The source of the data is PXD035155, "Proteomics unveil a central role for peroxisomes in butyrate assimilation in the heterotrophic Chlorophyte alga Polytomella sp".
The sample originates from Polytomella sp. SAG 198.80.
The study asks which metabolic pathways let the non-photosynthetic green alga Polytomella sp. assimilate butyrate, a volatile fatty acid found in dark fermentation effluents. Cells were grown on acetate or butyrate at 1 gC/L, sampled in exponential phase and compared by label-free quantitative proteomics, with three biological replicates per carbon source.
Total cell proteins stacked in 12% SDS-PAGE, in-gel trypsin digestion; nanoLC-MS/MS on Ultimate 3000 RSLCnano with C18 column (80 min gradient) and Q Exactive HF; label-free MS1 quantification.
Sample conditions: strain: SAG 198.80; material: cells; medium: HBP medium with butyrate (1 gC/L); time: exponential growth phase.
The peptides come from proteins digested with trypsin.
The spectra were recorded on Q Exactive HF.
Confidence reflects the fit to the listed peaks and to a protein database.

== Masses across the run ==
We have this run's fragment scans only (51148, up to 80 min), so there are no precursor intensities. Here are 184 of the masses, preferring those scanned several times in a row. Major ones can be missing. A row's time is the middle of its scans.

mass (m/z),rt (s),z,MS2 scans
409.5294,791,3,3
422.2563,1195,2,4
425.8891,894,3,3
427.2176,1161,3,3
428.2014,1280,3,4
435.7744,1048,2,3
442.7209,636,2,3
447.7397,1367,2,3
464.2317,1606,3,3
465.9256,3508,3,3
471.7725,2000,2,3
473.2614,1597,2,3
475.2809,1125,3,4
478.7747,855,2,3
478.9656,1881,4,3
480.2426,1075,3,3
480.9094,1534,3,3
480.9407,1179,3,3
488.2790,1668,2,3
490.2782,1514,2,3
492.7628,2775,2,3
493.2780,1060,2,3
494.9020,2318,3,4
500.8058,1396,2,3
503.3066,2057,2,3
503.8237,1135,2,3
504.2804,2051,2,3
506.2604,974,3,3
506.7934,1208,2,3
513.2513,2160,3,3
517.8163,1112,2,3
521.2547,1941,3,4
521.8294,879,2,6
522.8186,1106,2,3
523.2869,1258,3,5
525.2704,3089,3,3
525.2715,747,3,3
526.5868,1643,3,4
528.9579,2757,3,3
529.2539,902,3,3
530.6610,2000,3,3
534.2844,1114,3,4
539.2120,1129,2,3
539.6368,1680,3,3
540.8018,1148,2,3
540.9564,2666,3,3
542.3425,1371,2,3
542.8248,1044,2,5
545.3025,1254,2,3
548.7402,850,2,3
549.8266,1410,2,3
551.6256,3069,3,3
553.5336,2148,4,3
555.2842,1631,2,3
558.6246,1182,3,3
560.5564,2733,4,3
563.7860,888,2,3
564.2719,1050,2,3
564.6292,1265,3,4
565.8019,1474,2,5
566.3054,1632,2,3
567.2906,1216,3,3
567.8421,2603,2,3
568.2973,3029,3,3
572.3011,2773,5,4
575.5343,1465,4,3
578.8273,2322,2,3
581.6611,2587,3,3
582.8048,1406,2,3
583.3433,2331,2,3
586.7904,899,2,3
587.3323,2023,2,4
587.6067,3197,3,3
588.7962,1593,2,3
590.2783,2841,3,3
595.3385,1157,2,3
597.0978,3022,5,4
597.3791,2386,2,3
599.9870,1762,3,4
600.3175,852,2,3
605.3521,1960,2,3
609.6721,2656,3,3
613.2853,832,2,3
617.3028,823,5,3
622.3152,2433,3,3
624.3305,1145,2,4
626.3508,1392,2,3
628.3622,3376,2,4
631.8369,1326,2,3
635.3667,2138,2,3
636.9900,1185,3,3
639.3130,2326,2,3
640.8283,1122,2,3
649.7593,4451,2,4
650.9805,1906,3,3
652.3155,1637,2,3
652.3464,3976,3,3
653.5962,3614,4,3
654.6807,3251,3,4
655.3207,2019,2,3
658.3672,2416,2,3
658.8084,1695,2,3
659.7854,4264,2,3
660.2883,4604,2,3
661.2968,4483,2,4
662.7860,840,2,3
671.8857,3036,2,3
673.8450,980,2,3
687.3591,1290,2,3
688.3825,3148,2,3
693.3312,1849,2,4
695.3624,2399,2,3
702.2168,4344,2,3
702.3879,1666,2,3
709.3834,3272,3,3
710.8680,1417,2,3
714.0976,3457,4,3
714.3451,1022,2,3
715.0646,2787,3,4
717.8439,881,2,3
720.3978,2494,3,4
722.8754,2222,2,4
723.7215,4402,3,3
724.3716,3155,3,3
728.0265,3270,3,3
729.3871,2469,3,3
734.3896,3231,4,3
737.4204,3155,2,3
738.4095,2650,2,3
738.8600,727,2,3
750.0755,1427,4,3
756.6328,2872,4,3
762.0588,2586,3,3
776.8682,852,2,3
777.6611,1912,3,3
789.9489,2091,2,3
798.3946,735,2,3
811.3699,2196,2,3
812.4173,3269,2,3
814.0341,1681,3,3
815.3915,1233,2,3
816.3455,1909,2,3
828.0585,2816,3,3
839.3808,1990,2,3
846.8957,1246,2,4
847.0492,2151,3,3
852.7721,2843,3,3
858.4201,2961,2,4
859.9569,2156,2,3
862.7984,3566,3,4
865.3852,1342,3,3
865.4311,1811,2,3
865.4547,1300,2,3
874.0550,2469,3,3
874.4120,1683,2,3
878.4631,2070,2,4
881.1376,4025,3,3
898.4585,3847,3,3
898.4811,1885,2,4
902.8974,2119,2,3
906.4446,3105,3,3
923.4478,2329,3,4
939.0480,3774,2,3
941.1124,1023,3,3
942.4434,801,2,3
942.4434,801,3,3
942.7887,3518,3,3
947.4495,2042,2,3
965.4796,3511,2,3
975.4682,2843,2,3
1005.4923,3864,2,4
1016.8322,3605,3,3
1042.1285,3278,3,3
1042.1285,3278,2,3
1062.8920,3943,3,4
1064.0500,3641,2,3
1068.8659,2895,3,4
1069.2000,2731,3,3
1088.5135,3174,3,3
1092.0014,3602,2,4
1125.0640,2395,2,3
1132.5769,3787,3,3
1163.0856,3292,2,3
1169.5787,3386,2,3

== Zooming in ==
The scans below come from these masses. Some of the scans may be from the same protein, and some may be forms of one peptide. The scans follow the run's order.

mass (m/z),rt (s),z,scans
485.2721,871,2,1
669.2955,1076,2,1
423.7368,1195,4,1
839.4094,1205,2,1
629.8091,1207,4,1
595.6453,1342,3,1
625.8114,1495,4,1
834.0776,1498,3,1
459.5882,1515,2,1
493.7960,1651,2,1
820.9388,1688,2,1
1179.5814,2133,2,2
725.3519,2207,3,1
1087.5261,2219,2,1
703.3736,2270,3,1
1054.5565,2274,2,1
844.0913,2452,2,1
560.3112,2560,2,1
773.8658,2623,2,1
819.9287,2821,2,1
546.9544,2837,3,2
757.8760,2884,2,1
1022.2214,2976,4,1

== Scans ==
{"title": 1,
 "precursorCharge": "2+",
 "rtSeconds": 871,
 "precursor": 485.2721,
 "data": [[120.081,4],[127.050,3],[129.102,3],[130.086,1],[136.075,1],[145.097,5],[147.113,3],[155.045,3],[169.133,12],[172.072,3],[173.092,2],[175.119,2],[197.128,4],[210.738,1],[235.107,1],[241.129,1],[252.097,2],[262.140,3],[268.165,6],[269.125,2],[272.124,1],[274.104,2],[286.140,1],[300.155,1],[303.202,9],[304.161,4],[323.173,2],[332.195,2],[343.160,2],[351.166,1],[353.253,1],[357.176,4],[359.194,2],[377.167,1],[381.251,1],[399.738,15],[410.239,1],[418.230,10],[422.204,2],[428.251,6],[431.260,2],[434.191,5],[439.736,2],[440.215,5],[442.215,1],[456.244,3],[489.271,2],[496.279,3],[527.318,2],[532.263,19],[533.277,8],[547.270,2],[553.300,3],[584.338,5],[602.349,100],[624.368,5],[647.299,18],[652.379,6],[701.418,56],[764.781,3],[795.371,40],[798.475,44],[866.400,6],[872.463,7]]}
Match: GNPVAIDGVK - 0.99
Source protein: argininosuccinate synthase (PPAR00522_LOCUS6991, A0A7S0YDN8, Polytomella parva)
Peaks accounted for: 602.349 (y6), 701.418 (y7), 798.475 (y8), 399.738 (y8^2), 169.133 (internal PV-CO), 418.230 (y4), 303.202 (y3), 268.165 (internal PVA), 584.338 (y6-H2O), 197.128 (internal PV), 357.176 (internal AIDG), 172.072 (b2), 147.113 (y1), 496.279 (internal PVAID), 129.102 (y1-H2O), 553.300 (internal PVAIDG), 155.045 (b2-NH3), 422.204 (b5-NH3), 252.097 (b3-NH3), 269.125 (b3), 351.166 (b4-NH3), 130.086 (y1-NH3), 381.251 (internal PVAI), 286.140 (internal IDG), 300.155 (internal AID), 272.124 (internal DGV), 241.129 (a3)

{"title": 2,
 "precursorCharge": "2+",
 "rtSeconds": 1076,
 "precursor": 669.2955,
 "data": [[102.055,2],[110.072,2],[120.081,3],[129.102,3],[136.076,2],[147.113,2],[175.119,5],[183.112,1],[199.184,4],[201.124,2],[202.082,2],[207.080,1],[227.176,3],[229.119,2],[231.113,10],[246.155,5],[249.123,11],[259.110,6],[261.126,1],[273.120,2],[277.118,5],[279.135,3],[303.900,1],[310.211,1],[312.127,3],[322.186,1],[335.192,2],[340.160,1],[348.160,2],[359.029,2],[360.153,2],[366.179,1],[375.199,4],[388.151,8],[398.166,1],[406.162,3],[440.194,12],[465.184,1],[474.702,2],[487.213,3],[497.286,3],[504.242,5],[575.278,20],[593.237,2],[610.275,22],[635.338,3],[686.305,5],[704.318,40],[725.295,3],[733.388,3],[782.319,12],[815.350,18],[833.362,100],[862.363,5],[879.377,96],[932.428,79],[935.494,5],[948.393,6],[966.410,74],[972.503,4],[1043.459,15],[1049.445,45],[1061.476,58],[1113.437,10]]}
Match: EFEVEEAEEAR - 0.99
Source protein: Kinesin-like protein (PPAR00522_LOCUS15796, A0A7S0V742, Polytomella parva)
Peaks accounted for: 833.362 (y7), 932.428 (y8), 1061.476 (y9), 704.318 (y6), 575.278 (y5), 815.350 (y7-H2O), 1043.459 (y9-H2O), 249.123 (a2), 388.151 (b3-H2O), 259.110 (b2-H2O), 175.119 (y1), 686.305 (y6-H2O), 504.242 (y4), 277.118 (b2), 246.155 (y2), 375.199 (y3), 406.162 (b3), 279.135 (y5-H2O^2), 487.213 (b4-H2O), 120.081 (F immonium), 201.124 (internal EV-CO), 229.119 (internal EV), 102.055 (a1)

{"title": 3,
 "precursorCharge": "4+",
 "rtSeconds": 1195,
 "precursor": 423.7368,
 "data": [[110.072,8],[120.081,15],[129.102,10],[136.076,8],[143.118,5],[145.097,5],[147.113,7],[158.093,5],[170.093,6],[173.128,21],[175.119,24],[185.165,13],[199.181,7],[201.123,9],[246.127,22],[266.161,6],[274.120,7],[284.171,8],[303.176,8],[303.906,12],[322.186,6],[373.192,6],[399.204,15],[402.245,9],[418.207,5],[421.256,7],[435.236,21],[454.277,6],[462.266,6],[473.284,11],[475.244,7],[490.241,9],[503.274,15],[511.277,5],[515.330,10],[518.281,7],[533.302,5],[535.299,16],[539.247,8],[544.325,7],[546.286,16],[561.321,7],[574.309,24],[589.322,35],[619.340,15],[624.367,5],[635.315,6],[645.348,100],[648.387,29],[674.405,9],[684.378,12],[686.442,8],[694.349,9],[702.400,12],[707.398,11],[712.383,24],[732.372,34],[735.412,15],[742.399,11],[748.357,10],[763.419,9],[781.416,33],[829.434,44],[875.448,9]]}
Match: VITALVEHSGHIPYR - 0.90
Source protein: Kinesin-like protein (PPAR00522_LOCUS15796, A0A7S0V742, Polytomella parva)
Peaks accounted for: 645.348 (y11-H2O^2), 829.434 (y7), 175.119 (y1), 435.236 (y3), 185.165 (a2), 742.399 (y6), 110.072 (H immonium), 136.076 (Y immonium), 475.244 (y8-NH3^2), 158.093 (y1-NH3), 418.207 (y3-NH3)

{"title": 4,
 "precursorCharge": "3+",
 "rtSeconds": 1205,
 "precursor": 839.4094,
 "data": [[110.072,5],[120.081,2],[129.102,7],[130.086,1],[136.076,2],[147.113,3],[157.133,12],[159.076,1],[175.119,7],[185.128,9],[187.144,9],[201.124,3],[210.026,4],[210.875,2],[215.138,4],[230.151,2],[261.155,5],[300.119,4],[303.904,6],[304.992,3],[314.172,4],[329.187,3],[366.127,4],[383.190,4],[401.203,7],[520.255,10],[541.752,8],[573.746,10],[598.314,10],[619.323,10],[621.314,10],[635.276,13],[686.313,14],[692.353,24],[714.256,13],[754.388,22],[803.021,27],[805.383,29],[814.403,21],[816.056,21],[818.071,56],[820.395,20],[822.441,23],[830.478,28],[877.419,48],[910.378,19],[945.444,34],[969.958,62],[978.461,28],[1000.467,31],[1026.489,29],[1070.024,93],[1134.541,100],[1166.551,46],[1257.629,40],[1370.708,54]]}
Match: AIESITLDREEIHMKDDM[+15.9949]TPR - 0.90
Source protein: argininosuccinate synthase (PPAR00522_LOCUS6991, A0A7S0YDN8, Polytomella parva)
Peaks accounted for: 1134.541 (y19-CH4SO^2), 818.071 (precursor-CH4SO^3), 1370.708 (b12), 1166.551 (y19^2), 1257.629 (b11), 945.444 (y8-CH4SO), 754.388 (b13^2), 814.403 (y7-CH4SO), 686.313 (y11-NH3^2), 635.276 (y5), 157.133 (a2), 520.255 (y4), 573.746 (y9^2), 185.128 (b2), 541.752 (y9-CH4SO^2), 175.119 (y1), 401.203 (b4), 110.072 (H immonium), 383.190 (b4-H2O), 314.172 (b3)

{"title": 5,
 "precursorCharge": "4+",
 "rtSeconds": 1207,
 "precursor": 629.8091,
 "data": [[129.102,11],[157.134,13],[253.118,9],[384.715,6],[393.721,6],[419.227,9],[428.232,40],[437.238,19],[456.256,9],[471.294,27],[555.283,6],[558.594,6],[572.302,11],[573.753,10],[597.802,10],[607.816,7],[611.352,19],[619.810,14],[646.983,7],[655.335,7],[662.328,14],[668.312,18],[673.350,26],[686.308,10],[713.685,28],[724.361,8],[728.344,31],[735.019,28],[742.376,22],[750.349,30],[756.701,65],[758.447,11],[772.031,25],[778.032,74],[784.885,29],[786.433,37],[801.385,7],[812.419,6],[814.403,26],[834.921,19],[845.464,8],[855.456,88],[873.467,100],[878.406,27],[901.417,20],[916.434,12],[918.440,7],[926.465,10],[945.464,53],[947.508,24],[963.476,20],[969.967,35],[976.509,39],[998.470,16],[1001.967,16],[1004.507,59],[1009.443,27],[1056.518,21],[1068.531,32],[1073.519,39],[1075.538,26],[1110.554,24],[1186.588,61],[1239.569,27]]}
Match: AIESITLDREEIHMKDDM[+15.9949]TPR - 0.85
Source protein: argininosuccinate synthase (PPAR00522_LOCUS6991, A0A7S0YDN8, Polytomella parva)
Peaks accounted for: 778.032 (y19^3), 969.967 (y16-CH4SO^2), 735.019 (y18^3), 878.406 (y7), 1009.443 (y8), 814.403 (y7-CH4SO), 668.312 (y16^3), 1001.967 (y16^2), 157.134 (a2), 686.308 (y11-NH3^2), 573.753 (y9^2), 456.256 (y4-CH4SO), 558.594 (y13^3)

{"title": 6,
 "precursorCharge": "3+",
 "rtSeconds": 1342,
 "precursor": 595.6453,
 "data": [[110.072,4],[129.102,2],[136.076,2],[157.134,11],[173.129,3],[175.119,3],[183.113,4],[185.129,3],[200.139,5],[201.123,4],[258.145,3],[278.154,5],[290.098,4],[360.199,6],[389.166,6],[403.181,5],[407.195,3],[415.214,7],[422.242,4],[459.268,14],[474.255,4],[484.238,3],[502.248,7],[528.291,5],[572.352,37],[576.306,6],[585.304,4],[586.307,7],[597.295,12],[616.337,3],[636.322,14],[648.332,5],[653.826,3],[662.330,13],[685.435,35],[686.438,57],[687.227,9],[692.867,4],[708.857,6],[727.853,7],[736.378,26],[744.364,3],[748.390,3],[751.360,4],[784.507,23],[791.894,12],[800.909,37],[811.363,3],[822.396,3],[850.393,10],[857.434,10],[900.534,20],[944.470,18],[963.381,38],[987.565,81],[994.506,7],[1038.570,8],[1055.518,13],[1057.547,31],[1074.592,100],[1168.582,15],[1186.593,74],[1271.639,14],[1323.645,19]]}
Match: AIESITLDREEIHMK - 0.99
Source protein: argininosuccinate synthase (PPAR00522_LOCUS6991, A0A7S0YDN8, Polytomella parva)
Peaks accounted for: 800.909 (y13^2), 736.378 (y12^2), 1271.639 (y10), 636.322 (y10^2), 791.894 (y13-H2O^2), 157.134 (a2), 857.434 (y14^2), 415.214 (y3), 278.154 (y2), 528.291 (y4), 110.072 (H immonium), 692.867 (y11^2), 185.129 (b2), 129.102 (y1-H2O)

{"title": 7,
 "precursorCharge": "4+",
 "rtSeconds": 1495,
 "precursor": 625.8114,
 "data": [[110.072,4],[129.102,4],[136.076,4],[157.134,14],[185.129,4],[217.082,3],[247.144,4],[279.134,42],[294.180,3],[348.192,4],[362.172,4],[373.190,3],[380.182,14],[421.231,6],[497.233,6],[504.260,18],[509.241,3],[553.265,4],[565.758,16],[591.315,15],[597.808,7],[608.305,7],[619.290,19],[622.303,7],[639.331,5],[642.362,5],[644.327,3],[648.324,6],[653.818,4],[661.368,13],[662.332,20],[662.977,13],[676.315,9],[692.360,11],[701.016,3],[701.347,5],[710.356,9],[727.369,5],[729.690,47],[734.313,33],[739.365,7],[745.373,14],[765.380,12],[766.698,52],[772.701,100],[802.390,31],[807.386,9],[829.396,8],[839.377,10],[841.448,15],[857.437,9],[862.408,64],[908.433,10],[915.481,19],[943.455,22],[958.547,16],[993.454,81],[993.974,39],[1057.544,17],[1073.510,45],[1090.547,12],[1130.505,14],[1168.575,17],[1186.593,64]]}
Compared with scan 4, this peptide measures about 15.99 Da lighter. Shared peaks include that scan's b2. Moved by the same mass, divided by the ion's charge: that scan's y4 to 504.260, y5 to 619.290, y9^2 to 565.758.
Match: AIESITLDREEIHMKDDMTPR - 0.99
Source protein: argininosuccinate synthase (PPAR00522_LOCUS6991, A0A7S0YDN8, Polytomella parva)
Peaks accounted for: 772.701 (y19^3), 993.454 (y8), 862.408 (y7), 729.690 (y18^3), 993.974 (y16^2), 734.313 (y6), 943.455 (y15^2), 619.290 (y5), 504.260 (y4), 565.758 (y9^2), 157.134 (a2), 1130.505 (y9), 745.373 (b13-H2O^2), 662.977 (y16^3), 829.396 (y13^2), 622.303 (y10^2), 497.233 (y8^2), 553.265 (y13^3), 185.129 (b2), 110.072 (H immonium), 217.082 (internal ES)

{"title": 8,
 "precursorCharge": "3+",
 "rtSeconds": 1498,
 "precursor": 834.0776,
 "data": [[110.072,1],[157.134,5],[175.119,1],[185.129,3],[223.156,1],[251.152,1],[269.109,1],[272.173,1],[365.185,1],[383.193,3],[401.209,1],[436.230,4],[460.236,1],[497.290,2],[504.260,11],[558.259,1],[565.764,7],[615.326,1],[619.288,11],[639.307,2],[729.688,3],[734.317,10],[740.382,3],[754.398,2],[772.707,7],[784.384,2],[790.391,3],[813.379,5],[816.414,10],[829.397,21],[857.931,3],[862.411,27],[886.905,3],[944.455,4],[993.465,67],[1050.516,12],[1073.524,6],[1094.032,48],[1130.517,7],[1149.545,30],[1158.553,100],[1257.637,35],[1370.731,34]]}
The same neutral mass as scan 7, at another charge and at about the same time. Shared peaks include that scan's y6, y7, y8, y9, y9^2, y13^2, y18^3 and y19^3.
Match: AIESITLDREEIHMKDDMTPR - 0.99
Source protein: argininosuccinate synthase (PPAR00522_LOCUS6991, A0A7S0YDN8, Polytomella parva)
Peaks accounted for: 1158.553 (y19^2), 993.465 (y8), 1094.032 (y18^2), 1257.637 (b11), 1370.731 (b12), 1149.545 (y19-H2O^2), 862.411 (y7), 829.397 (y13^2), 1050.516 (y17^2), 504.260 (y4), 619.288 (y5), 734.317 (y6), 1130.517 (y9), 565.764 (y9^2), 772.707 (y19^3), 157.134 (a2), 886.905 (y14^2), 185.129 (b2), 729.688 (y18^3), 383.193 (b4-H2O), 754.398 (b13^2), 110.072 (H immonium), 401.209 (b4), 615.326 (b6), 272.173 (y2), 175.119 (y1), 223.156 (internal IH-CO), 269.109 (internal HM), 251.152 (internal IH)

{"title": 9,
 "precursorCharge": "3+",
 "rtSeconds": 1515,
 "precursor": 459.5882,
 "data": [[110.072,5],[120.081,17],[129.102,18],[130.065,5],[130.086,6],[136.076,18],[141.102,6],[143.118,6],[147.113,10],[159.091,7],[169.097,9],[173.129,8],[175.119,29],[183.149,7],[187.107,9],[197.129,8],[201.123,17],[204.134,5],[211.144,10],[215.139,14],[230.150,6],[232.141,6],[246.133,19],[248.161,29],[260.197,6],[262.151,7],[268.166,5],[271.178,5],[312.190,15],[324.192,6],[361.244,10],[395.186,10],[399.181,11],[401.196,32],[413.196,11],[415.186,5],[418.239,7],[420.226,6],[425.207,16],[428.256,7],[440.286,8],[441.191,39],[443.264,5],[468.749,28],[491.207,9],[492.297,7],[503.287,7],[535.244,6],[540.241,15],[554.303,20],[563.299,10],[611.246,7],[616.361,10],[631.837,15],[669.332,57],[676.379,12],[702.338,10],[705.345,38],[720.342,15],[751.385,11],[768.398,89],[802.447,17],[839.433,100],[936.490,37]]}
Match: EIVVPAVDEIHR - 0.99
Source protein: Kinesin-like protein (PPAR00522_LOCUS15796, A0A7S0V742, Polytomella parva)
Peaks accounted for: 839.433 (y7), 768.398 (y6), 669.332 (y5), 936.490 (y8), 175.119 (y1), 468.749 (y8^2), 554.303 (y4), 215.139 (a2), 169.097 (internal PA), 197.129 (internal VP), 324.192 (b3-H2O), 141.102 (internal PA-CO), 420.226 (y7^2), 110.072 (H immonium), 415.186 (internal AVDE), 268.166 (internal VPA)

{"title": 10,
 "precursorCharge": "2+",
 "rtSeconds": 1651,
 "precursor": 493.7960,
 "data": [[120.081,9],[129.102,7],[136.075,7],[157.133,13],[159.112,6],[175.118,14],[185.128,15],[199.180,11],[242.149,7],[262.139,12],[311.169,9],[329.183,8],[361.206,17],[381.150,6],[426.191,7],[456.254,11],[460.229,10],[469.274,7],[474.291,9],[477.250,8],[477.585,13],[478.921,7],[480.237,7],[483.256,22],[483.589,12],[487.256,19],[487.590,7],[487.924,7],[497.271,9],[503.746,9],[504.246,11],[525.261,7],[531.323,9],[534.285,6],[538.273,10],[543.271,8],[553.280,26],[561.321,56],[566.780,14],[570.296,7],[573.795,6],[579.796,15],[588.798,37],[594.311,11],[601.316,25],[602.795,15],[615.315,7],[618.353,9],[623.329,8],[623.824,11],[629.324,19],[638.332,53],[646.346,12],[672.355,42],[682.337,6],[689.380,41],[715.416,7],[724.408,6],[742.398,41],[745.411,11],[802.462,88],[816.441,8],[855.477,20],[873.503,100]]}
Match: IALQSLVDK - 0.99
Source protein: argininosuccinate synthase (PPAR00522_LOCUS6991, A0A7S0YDN8, Polytomella parva)
Peaks accounted for: 873.503 (y8), 802.462 (y7), 561.321 (y5), 672.355 (y6-NH3), 689.380 (y6), 361.206 (y3), 185.128 (b2), 157.133 (a2), 262.139 (y2), 311.169 (internal LQS-H2O), 474.291 (y4), 329.183 (internal LQS), 129.102 (y1-H2O)

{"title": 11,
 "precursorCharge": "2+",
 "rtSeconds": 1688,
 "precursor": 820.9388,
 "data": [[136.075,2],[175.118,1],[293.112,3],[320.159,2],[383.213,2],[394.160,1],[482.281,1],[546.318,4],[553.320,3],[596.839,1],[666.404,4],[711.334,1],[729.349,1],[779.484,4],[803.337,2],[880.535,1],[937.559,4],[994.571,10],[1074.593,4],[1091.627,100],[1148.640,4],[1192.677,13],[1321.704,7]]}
Match: GVYETPGGTILAVAHR - 0.99
Source protein: argininosuccinate synthase (PPAR00522_LOCUS6991, A0A7S0YDN8, Polytomella parva)
Peaks accounted for: 1091.627 (y11), 1192.677 (y12), 994.571 (y10), 1321.704 (y13), 1074.593 (y11-NH3), 546.318 (y11^2), 937.559 (y9), 666.404 (y6), 779.484 (y7), 553.320 (y5), 293.112 (internal YE), 136.075 (Y immonium), 320.159 (b3), 383.213 (y3), 394.160 (internal YET), 596.839 (y12^2), 175.118 (y1), 880.535 (y8), 482.281 (y4)

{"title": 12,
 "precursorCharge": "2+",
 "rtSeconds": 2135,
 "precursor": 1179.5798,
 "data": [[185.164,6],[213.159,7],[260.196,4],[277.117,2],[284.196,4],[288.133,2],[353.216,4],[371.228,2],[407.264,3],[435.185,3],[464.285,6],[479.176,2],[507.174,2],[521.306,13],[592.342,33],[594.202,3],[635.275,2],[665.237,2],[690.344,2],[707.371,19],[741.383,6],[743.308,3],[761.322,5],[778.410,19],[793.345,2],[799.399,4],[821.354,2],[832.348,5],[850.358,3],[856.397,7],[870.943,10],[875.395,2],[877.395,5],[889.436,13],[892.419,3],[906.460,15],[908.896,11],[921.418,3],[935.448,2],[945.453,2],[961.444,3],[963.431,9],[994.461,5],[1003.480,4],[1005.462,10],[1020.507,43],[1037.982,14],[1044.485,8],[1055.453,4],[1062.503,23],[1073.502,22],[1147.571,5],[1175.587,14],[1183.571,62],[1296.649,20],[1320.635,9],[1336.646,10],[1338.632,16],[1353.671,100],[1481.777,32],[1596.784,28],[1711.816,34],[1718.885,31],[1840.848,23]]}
Match: VIASFEDDKGLYNQADAGGFIK - 0.99
Source protein: argininosuccinate synthase (PPAR00522_LOCUS6991, A0A7S0YDN8, Polytomella parva)
Peaks accounted for: 1353.671 (y13), 1183.571 (y11), 1020.507 (y10), 1711.816 (y16), 592.342 (y6), 1481.777 (y14), 1596.784 (y15), 1062.503 (b10), 1840.848 (y17), 1073.502 (y20^2), 1296.649 (y12), 778.410 (y8), 707.371 (y7), 906.460 (y9), 1175.587 (b11), 1037.982 (y19^2), 521.306 (y5), 889.436 (y9-NH3), 1336.646 (y13-NH3), 1320.635 (b12-H2O), 1044.485 (b10-H2O), 213.159 (b2), 464.285 (y4), 741.383 (y14^2), 185.164 (a2), 994.461 (y18^2), 877.395 (b8), 284.196 (b3), 1003.480 (y10-NH3), 353.216 (b4-H2O), 260.196 (y2), 435.185 (internal ASFE), 407.264 (y3), 371.228 (b4), 875.395 (b16-NH3^2), 507.174 (internal FEDD), 690.344 (y7-NH3), 277.117 (internal FE), 479.176 (internal SFED)

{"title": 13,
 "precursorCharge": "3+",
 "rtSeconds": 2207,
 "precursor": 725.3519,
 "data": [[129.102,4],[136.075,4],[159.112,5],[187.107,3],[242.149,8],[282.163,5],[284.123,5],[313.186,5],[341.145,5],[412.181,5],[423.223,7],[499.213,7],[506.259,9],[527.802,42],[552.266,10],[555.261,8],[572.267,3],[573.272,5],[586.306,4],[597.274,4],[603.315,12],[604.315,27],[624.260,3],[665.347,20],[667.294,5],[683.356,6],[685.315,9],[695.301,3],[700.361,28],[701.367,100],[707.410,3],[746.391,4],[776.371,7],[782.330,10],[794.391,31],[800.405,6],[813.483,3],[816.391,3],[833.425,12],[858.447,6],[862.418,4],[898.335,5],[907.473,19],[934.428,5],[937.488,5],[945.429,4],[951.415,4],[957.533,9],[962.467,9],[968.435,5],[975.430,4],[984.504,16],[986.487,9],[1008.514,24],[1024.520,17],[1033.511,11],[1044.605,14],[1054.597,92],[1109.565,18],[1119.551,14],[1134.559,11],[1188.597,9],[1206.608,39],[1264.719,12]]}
Match: SVSPENAPDAPTTIEIEFEK - 0.99
Source protein: argininosuccinate synthase (PPAR00522_LOCUS6991, A0A7S0YDN8, Polytomella parva)
Peaks accounted for: 1206.608 (y10), 794.391 (y6), 1008.514 (y8), 665.347 (y5), 907.473 (y7), 1109.565 (y9), 552.266 (y4), 1188.597 (y10-H2O), 685.315 (b7), 423.223 (y3), 776.371 (y6-H2O), 341.145 (internal PEN), 667.294 (b7-H2O), 284.123 (internal APD), 968.435 (b10), 412.181 (internal PENA), 159.112 (a2), 951.415 (b10-NH3), 129.102 (y1-H2O), 187.107 (b2), 624.260 (internal PENAPD)

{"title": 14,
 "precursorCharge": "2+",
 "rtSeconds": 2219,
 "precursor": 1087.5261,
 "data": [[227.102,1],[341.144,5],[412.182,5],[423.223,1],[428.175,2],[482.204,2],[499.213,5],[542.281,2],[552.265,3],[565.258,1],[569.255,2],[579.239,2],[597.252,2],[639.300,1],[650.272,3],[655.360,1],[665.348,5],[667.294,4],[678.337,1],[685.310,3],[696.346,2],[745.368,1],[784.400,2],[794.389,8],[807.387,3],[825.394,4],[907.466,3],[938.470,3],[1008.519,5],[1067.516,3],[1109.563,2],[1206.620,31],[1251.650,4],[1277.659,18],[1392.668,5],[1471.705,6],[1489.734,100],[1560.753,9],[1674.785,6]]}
The same neutral mass as scan 13, at another charge and at about the same time. The peaks in common include that scan's y3, y4, y5, y6, y7, y8, y9 and y10.
Match: SVSPENAPDAPTTIEIEFEK - 0.99
Source protein: argininosuccinate synthase (PPAR00522_LOCUS6991, A0A7S0YDN8, Polytomella parva)
Peaks accounted for: 1489.734 (y13), 1206.620 (y10), 1277.659 (y11), 1560.753 (y14), 794.389 (y6), 1471.705 (y13-H2O), 1674.785 (y15), 1392.668 (y12), 665.348 (y5), 1008.519 (y8), 412.182 (internal PENA), 341.144 (internal PEN), 667.294 (b7-H2O), 552.265 (y4), 685.310 (b7), 907.466 (y7), 597.252 (b6-NH3), 542.281 (internal PTTIE), 428.175 (internal SPEN), 1109.563 (y9), 423.223 (y3), 227.102 (internal PE), 745.368 (y13^2), 655.360 (internal PTTIEI)

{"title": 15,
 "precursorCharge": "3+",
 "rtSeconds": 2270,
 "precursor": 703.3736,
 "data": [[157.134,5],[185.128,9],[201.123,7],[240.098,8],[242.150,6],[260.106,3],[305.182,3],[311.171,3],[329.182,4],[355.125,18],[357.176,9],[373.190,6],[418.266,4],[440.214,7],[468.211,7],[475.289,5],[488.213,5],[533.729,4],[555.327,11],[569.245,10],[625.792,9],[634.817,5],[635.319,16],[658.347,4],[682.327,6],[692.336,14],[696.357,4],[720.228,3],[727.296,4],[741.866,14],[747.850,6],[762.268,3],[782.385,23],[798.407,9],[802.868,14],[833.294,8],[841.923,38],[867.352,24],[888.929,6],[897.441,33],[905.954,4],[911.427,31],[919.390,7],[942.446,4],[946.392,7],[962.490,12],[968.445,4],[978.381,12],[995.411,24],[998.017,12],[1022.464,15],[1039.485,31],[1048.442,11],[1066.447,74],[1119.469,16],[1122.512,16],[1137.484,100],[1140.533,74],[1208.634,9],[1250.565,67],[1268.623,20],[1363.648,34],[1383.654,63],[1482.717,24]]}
Compared with scan 10, the neutral mass is about 1121.52 Da heavier. The peaks in common include scan 10's b2. Moved by the same mass: scan 10's y2 to 1383.654 (y12 here), y3 to 1482.717 (y13 here).
Match: IALQSLVDKTQEFC[+57.0215]TGAVK - 0.99
Source protein: argininosuccinate synthase (PPAR00522_LOCUS6991, A0A7S0YDN8, Polytomella parva)
Peaks accounted for: 1140.533 (y10), 1383.654 (y12), 841.923 (y15^2), 897.441 (y16-NH3^2), 911.427 (y8), 1039.485 (y9), 1482.717 (y13), 782.385 (y7), 1268.623 (y11), 635.319 (y6), 1122.512 (y10-H2O), 1022.464 (y9-NH3), 741.866 (y13^2), 692.336 (y12^2), 998.017 (y18^2), 962.490 (y17^2), 185.128 (b2), 798.407 (y14^2), 201.123 (internal SL), 242.150 (internal LQ), 634.817 (y11^2), 157.134 (a2), 475.289 (y5), 329.182 (internal LQS), 905.954 (y16^2), 311.171 (internal LQS-H2O)

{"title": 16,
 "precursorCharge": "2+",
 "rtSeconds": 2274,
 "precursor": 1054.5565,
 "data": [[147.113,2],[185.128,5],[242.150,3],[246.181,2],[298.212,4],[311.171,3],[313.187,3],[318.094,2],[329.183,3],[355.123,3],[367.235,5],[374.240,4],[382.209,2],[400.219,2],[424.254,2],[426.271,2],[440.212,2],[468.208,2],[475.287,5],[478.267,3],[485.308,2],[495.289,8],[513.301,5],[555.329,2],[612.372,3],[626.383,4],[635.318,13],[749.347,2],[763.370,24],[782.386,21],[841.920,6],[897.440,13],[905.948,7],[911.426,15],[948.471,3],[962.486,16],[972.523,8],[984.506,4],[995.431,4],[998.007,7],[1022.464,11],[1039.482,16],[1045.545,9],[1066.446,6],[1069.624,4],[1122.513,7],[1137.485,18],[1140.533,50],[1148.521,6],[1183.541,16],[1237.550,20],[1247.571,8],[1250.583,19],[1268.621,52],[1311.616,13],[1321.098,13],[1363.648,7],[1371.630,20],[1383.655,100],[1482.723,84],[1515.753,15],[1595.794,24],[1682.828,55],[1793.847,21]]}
The same neutral mass as scan 15, at another charge and at about the same time. Recurring here: scan 15's y10, y11, y12, y13, y15^2, y16^2, y17^2 and y18^2.
Match: IALQSLVDKTQEFC[+57.0215]TGAVK - 0.99
Source protein: argininosuccinate synthase (PPAR00522_LOCUS6991, A0A7S0YDN8, Polytomella parva)
Peaks accounted for: 1383.655 (y12), 1482.723 (y13), 1682.828 (y15), 1268.621 (y11), 1140.533 (y10), 1595.794 (y14), 782.386 (y7), 1039.482 (y9), 962.486 (y17^2), 911.426 (y8), 635.318 (y6), 897.440 (y16-NH3^2), 1022.464 (y9-NH3), 1045.545 (precursor-H2O^2), 495.289 (b5-H2O), 905.948 (y16^2), 1122.513 (y10-H2O), 998.007 (y18^2), 841.920 (y15^2), 513.301 (b5), 185.128 (b2), 475.287 (y5), 374.240 (y4), 626.383 (b6), 1069.624 (b10), 298.212 (b3), 242.150 (internal LQ), 329.183 (internal LQS), 311.171 (internal LQS-H2O), 313.187 (internal ALQ), 426.271 (b4), 246.181 (y2), 485.308 (a5), 400.219 (internal ALQS), 147.113 (y1)

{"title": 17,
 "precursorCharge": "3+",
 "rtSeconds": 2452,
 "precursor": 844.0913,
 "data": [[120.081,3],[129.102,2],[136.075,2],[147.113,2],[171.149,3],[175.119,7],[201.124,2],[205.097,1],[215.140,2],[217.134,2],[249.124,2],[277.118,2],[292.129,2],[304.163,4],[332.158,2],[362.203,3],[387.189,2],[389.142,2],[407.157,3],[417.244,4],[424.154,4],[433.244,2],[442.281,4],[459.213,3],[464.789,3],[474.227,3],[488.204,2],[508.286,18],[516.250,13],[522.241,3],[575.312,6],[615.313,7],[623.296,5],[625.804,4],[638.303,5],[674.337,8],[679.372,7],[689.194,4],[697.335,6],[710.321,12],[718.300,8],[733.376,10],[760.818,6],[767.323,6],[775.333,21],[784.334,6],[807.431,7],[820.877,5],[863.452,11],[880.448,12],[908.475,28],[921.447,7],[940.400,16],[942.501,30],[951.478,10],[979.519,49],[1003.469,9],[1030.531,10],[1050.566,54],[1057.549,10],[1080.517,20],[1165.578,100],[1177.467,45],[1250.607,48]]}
Match: GAVEHQLQ[+0.9840]GTLDVTEAFSAAAASQK - 0.45 or GAVEHQ[+0.9840]LQGTLDVTEAFSAAAASQK - 0.35 or GAVEHQLQGTLDVTEAFSAAAASQK as its M+1 isotope - 0.05
The extra dalton could be deamidation or an isotope peak.
Source protein: Kinesin-like protein (PPAR00522_LOCUS15796, A0A7S0V742, Polytomella parva)
Peaks accounted for, assuming the first: 1250.607 (b12), 1080.517 (y11), 880.448 (y9), 733.376 (y8), 951.478 (y10), 921.447 (b9), 575.312 (y6), 625.804 (b12^2), 362.203 (y3), 120.081 (F immonium), 129.102 (y1-H2O), 147.113 (y1), 433.244 (y4)

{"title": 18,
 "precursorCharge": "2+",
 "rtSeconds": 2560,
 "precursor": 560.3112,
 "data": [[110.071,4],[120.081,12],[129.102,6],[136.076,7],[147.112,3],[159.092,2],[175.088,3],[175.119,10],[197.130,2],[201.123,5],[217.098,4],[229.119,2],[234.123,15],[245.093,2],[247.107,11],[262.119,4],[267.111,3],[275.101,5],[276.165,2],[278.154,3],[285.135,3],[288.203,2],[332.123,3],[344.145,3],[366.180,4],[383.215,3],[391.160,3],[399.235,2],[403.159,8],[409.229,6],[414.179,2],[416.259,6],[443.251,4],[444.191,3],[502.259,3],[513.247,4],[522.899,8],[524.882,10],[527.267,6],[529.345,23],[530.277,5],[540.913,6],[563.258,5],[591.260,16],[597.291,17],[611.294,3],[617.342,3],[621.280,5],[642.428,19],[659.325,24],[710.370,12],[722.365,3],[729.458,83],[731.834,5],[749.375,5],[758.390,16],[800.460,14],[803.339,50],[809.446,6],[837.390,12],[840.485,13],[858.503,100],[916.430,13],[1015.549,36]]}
Match: NFESLLQIR - 0.99
Source protein: Kinesin-like protein (PPAR00522_LOCUS15796, A0A7S0V742, Polytomella parva)
Peaks accounted for: 858.503 (y7), 729.458 (y6), 529.345 (y4), 642.428 (y5), 234.123 (a2), 840.485 (y7-H2O), 120.081 (F immonium), 175.119 (y1), 416.259 (y3), 201.123 (internal SL), 262.119 (b2), 443.251 (internal ESLL), 391.160 (b3), 399.235 (y3-NH3), 288.203 (y2), 245.093 (b2-NH3)

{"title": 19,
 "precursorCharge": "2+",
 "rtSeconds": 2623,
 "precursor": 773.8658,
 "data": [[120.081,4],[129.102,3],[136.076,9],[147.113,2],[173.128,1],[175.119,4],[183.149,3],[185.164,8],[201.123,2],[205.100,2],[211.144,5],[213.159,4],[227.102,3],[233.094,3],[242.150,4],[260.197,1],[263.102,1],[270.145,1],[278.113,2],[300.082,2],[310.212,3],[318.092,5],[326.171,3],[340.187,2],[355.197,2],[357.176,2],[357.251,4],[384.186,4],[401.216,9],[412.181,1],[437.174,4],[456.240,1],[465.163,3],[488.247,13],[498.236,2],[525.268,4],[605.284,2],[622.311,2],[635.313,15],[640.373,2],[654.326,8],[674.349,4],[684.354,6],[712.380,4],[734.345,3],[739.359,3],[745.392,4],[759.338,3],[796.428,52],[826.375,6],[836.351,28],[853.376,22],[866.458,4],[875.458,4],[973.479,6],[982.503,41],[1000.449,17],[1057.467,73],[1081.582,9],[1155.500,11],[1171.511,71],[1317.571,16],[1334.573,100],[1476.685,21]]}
Match: LVYNGFW[+31.9898]FSPER - 0.90
Source protein: argininosuccinate synthase (PPAR00522_LOCUS6991, A0A7S0YDN8, Polytomella parva)
Peaks accounted for: 1334.573 (y10), 1057.467 (y8), 1171.511 (y9), 836.351 (y6-NH3), 853.376 (y6), 1000.449 (y7), 635.313 (y5), 488.247 (y4), 401.216 (y3), 136.076 (Y immonium), 185.164 (a2), 384.186 (y3-NH3), 120.081 (F immonium), 213.159 (b2), 175.119 (y1), 227.102 (internal PE), 278.113 (internal YN)

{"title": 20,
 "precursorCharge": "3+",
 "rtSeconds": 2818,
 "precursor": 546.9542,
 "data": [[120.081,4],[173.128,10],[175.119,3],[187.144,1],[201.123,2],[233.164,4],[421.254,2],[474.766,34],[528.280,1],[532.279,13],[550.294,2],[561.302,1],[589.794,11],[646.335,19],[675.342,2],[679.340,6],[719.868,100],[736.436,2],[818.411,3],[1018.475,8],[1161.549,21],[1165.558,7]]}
Match: SIFIDDLREEFVR - 0.99
Source protein: argininosuccinate synthase (PPAR00522_LOCUS6991, A0A7S0YDN8, Polytomella parva)
Peaks accounted for: 719.868 (y11^2), 474.766 (y7^2), 1161.549 (y9-NH3), 646.335 (y10^2), 532.279 (y8^2), 589.794 (y9^2), 173.128 (a2), 679.340 (y5), 120.081 (F immonium), 175.119 (y1), 818.411 (y6-NH3), 550.294 (y4), 201.123 (b2), 421.254 (y3), 528.280 (internal LREE)

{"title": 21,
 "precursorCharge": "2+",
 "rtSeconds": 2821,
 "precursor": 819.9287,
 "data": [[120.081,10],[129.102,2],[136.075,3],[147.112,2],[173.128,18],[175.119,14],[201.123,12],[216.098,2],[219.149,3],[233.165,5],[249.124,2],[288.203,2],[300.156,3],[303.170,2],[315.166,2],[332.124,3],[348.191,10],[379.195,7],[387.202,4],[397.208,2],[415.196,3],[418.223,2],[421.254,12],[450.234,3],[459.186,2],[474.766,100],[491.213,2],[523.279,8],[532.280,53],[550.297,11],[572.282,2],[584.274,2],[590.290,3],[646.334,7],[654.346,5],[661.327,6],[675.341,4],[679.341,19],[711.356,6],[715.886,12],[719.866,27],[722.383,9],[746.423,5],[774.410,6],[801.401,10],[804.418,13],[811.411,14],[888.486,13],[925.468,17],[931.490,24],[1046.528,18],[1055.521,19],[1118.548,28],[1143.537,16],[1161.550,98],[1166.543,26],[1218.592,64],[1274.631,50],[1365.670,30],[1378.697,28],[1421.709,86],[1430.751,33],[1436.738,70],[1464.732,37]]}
The same neutral mass as scan 20, in a different charge state and at about the same time. The peaks in common include that scan's y1, y3, y4, y5, y7^2, y8^2, y10^2 and y11^2.
Match: SIFIDDLREEFVR - 0.99
Source protein: argininosuccinate synthase (PPAR00522_LOCUS6991, A0A7S0YDN8, Polytomella parva)
Peaks accounted for: 474.766 (y7^2), 1161.550 (y9-NH3), 1421.709 (y11-NH3), 1436.738 (a12), 1218.592 (b10), 532.280 (y8^2), 1274.631 (y10-NH3), 1464.732 (b12), 1365.670 (b11), 719.866 (y11^2), 931.490 (y7-NH3), 679.341 (y5), 1046.528 (y8-NH3), 173.128 (a2), 811.411 (precursor-NH3^2), 175.119 (y1), 804.418 (b7), 421.254 (y3), 201.123 (b2), 550.297 (y4), 348.191 (b3), 120.081 (F immonium), 523.279 (y8-H2O^2), 646.334 (y10^2), 661.327 (y5-H2O), 711.356 (y11-NH3^2), 415.196 (internal REE), 491.213 (internal FIDD), 418.223 (y6^2)

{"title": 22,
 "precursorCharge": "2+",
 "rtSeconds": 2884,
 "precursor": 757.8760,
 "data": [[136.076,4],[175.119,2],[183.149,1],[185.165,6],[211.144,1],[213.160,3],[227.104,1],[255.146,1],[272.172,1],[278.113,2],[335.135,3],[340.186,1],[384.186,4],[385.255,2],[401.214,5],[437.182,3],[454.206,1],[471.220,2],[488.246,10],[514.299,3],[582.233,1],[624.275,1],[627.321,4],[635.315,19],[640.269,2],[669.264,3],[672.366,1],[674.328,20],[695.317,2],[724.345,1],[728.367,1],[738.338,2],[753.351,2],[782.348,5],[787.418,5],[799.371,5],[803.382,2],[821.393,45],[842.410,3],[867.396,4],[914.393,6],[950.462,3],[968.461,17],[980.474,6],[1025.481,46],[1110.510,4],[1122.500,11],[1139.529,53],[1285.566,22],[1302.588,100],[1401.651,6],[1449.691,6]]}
Compared with scan 19, the neutral mass is about 31.98 Da lighter. The peaks in common include scan 19's b2, y1, y3, y4 and y5. Moved by the same mass: that scan's y6 to 821.393, y7 to 968.461, y8 to 1025.481, y9 to 1139.529, y10 to 1302.588.
Match: LVYNGFWFSPER - 0.98
Source protein: argininosuccinate synthase (PPAR00522_LOCUS6991, A0A7S0YDN8, Polytomella parva)
Peaks accounted for: 1302.588 (y10), 1139.529 (y9), 1025.481 (y8), 821.393 (y6), 1285.566 (y10-NH3), 635.315 (y5), 968.461 (y7), 1122.500 (y9-NH3), 488.246 (y4), 1401.651 (y11), 185.165 (a2), 401.214 (y3), 136.076 (Y immonium), 384.186 (y3-NH3), 213.160 (b2), 335.135 (internal YNG), 175.119 (y1), 803.382 (y6-H2O), 471.220 (y4-NH3), 278.113 (internal YN), 227.104 (internal PE)

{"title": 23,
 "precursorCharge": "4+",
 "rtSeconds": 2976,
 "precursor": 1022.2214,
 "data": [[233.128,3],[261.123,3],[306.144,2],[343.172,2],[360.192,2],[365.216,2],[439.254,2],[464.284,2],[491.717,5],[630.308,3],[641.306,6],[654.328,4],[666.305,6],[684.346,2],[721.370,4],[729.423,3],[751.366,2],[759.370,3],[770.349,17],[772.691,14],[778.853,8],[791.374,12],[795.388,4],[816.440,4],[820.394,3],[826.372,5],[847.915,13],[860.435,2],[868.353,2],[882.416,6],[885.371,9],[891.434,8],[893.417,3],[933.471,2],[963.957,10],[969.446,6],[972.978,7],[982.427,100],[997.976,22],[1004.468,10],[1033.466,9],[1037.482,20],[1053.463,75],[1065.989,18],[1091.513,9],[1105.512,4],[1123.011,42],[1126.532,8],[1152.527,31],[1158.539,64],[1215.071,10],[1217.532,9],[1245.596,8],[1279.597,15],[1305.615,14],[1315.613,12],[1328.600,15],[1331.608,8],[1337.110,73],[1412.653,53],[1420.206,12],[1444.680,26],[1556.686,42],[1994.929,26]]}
Match: RGEPPFSM[+15.9949]DANLLHISYEGNALEDPYVAPDESMFTR as its M+1 isotope - 0.99
Source protein: argininosuccinate synthase (PPAR00522_LOCUS6991, A0A7S0YDN8, Polytomella parva)
Peaks accounted for: 982.427 (y8), 1053.463 (y9), 1337.110 (b24^2), 1158.539 (b21^2), 1412.653 (y12), 1123.011 (b20^2), 1152.527 (y10), 1444.680 (b13), 1037.482 (b18^2), 1065.989 (b19^2), 770.349 (y6), 1279.597 (b23^2), 1328.600 (b24-NH3^2), 772.691 (b21^3), 847.915 (b15^2), 791.374 (b14^2), 1315.613 (y11), 1215.071 (b22^2), 963.957 (b17-H2O^2), 885.371 (y7), 1331.608 (b12), 891.434 (b16^2), 972.978 (b17^2), 882.416 (b16-H2O^2), 666.305 (b12^2), 641.306 (y5), 491.717 (y8^2), 1105.512 (y29^3), 261.123 (internal PY), 233.128 (internal PY-CO), 684.346 (b6), 343.172 (b3), 868.353 (y7-NH3), 360.192 (internal PYV)

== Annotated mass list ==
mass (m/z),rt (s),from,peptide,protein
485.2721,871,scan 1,GNPVAIDGVK,argininosuccinate synthase (A0A7S0YDN8)
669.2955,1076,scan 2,EFEVEEAEEAR,Kinesin-like protein (A0A7S0V742)
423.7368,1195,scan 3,VITALVEHSGHIPYR,Kinesin-like protein (A0A7S0V742)
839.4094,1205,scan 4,AIESITLDREEIHMKDDM[+15.9949]TPR,argininosuccinate synthase (A0A7S0YDN8)
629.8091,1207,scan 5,AIESITLDREEIHMKDDM[+15.9949]TPR,argininosuccinate synthase (A0A7S0YDN8)
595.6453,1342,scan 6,AIESITLDREEIHMK,argininosuccinate synthase (A0A7S0YDN8)
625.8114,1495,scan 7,AIESITLDREEIHMKDDMTPR,argininosuccinate synthase (A0A7S0YDN8)
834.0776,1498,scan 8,AIESITLDREEIHMKDDMTPR,argininosuccinate synthase (A0A7S0YDN8)
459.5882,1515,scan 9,EIVVPAVDEIHR,Kinesin-like protein (A0A7S0V742)
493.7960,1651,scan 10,IALQSLVDK,argininosuccinate synthase (A0A7S0YDN8)
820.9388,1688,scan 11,GVYETPGGTILAVAHR,argininosuccinate synthase (A0A7S0YDN8)
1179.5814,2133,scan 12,VIASFEDDKGLYNQADAGGFIK,argininosuccinate synthase (A0A7S0YDN8)
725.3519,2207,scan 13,SVSPENAPDAPTTIEIEFEK,argininosuccinate synthase (A0A7S0YDN8)
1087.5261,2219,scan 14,SVSPENAPDAPTTIEIEFEK,argininosuccinate synthase (A0A7S0YDN8)
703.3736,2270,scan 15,IALQSLVDKTQEFC[+57.0215]TGAVK,argininosuccinate synthase (A0A7S0YDN8)
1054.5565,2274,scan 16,IALQSLVDKTQEFC[+57.0215]TGAVK,argininosuccinate synthase (A0A7S0YDN8)
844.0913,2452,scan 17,GAVEHQLQ[+0.9840]GTLDVTEAFSAAAASQK (uncertain),Kinesin-like protein (A0A7S0V742)
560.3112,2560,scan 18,NFESLLQIR,Kinesin-like protein (A0A7S0V742)
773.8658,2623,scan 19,LVYNGFW[+31.9898]FSPER,argininosuccinate synthase (A0A7S0YDN8)
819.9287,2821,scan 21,SIFIDDLREEFVR,argininosuccinate synthase (A0A7S0YDN8)
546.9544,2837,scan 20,SIFIDDLREEFVR,argininosuccinate synthase (A0A7S0YDN8)
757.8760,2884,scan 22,LVYNGFWFSPER,argininosuccinate synthase (A0A7S0YDN8)
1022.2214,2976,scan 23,RGEPPFSM[+15.9949]DANLLHISYEGNALEDPYVAPDESMFTR as its M+1 isotope,argininosuccinate synthase (A0A7S0YDN8)

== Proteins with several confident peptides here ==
- Scans 1, 4, 5, 6, 7, 8, 10, 11, 12, 13, 14, 15, 16, 19, 20, 21, 22 and 23: 11 peptides of argininosuccinate synthase (PPAR00522_LOCUS6991, A0A7S0YDN8, Polytomella parva). These scans cover residues 99-111, 213-278, 314-350, 354-384 and 407-428 of its 445 residues.
- Scans 2, 3, 9, 17 and 18: 5 peptides of Kinesin-like protein (PPAR00522_LOCUS15796, A0A7S0V742, Polytomella parva). These scans cover residues 291-305, 653-672, 820-844 and 944-955 of its 991 residues.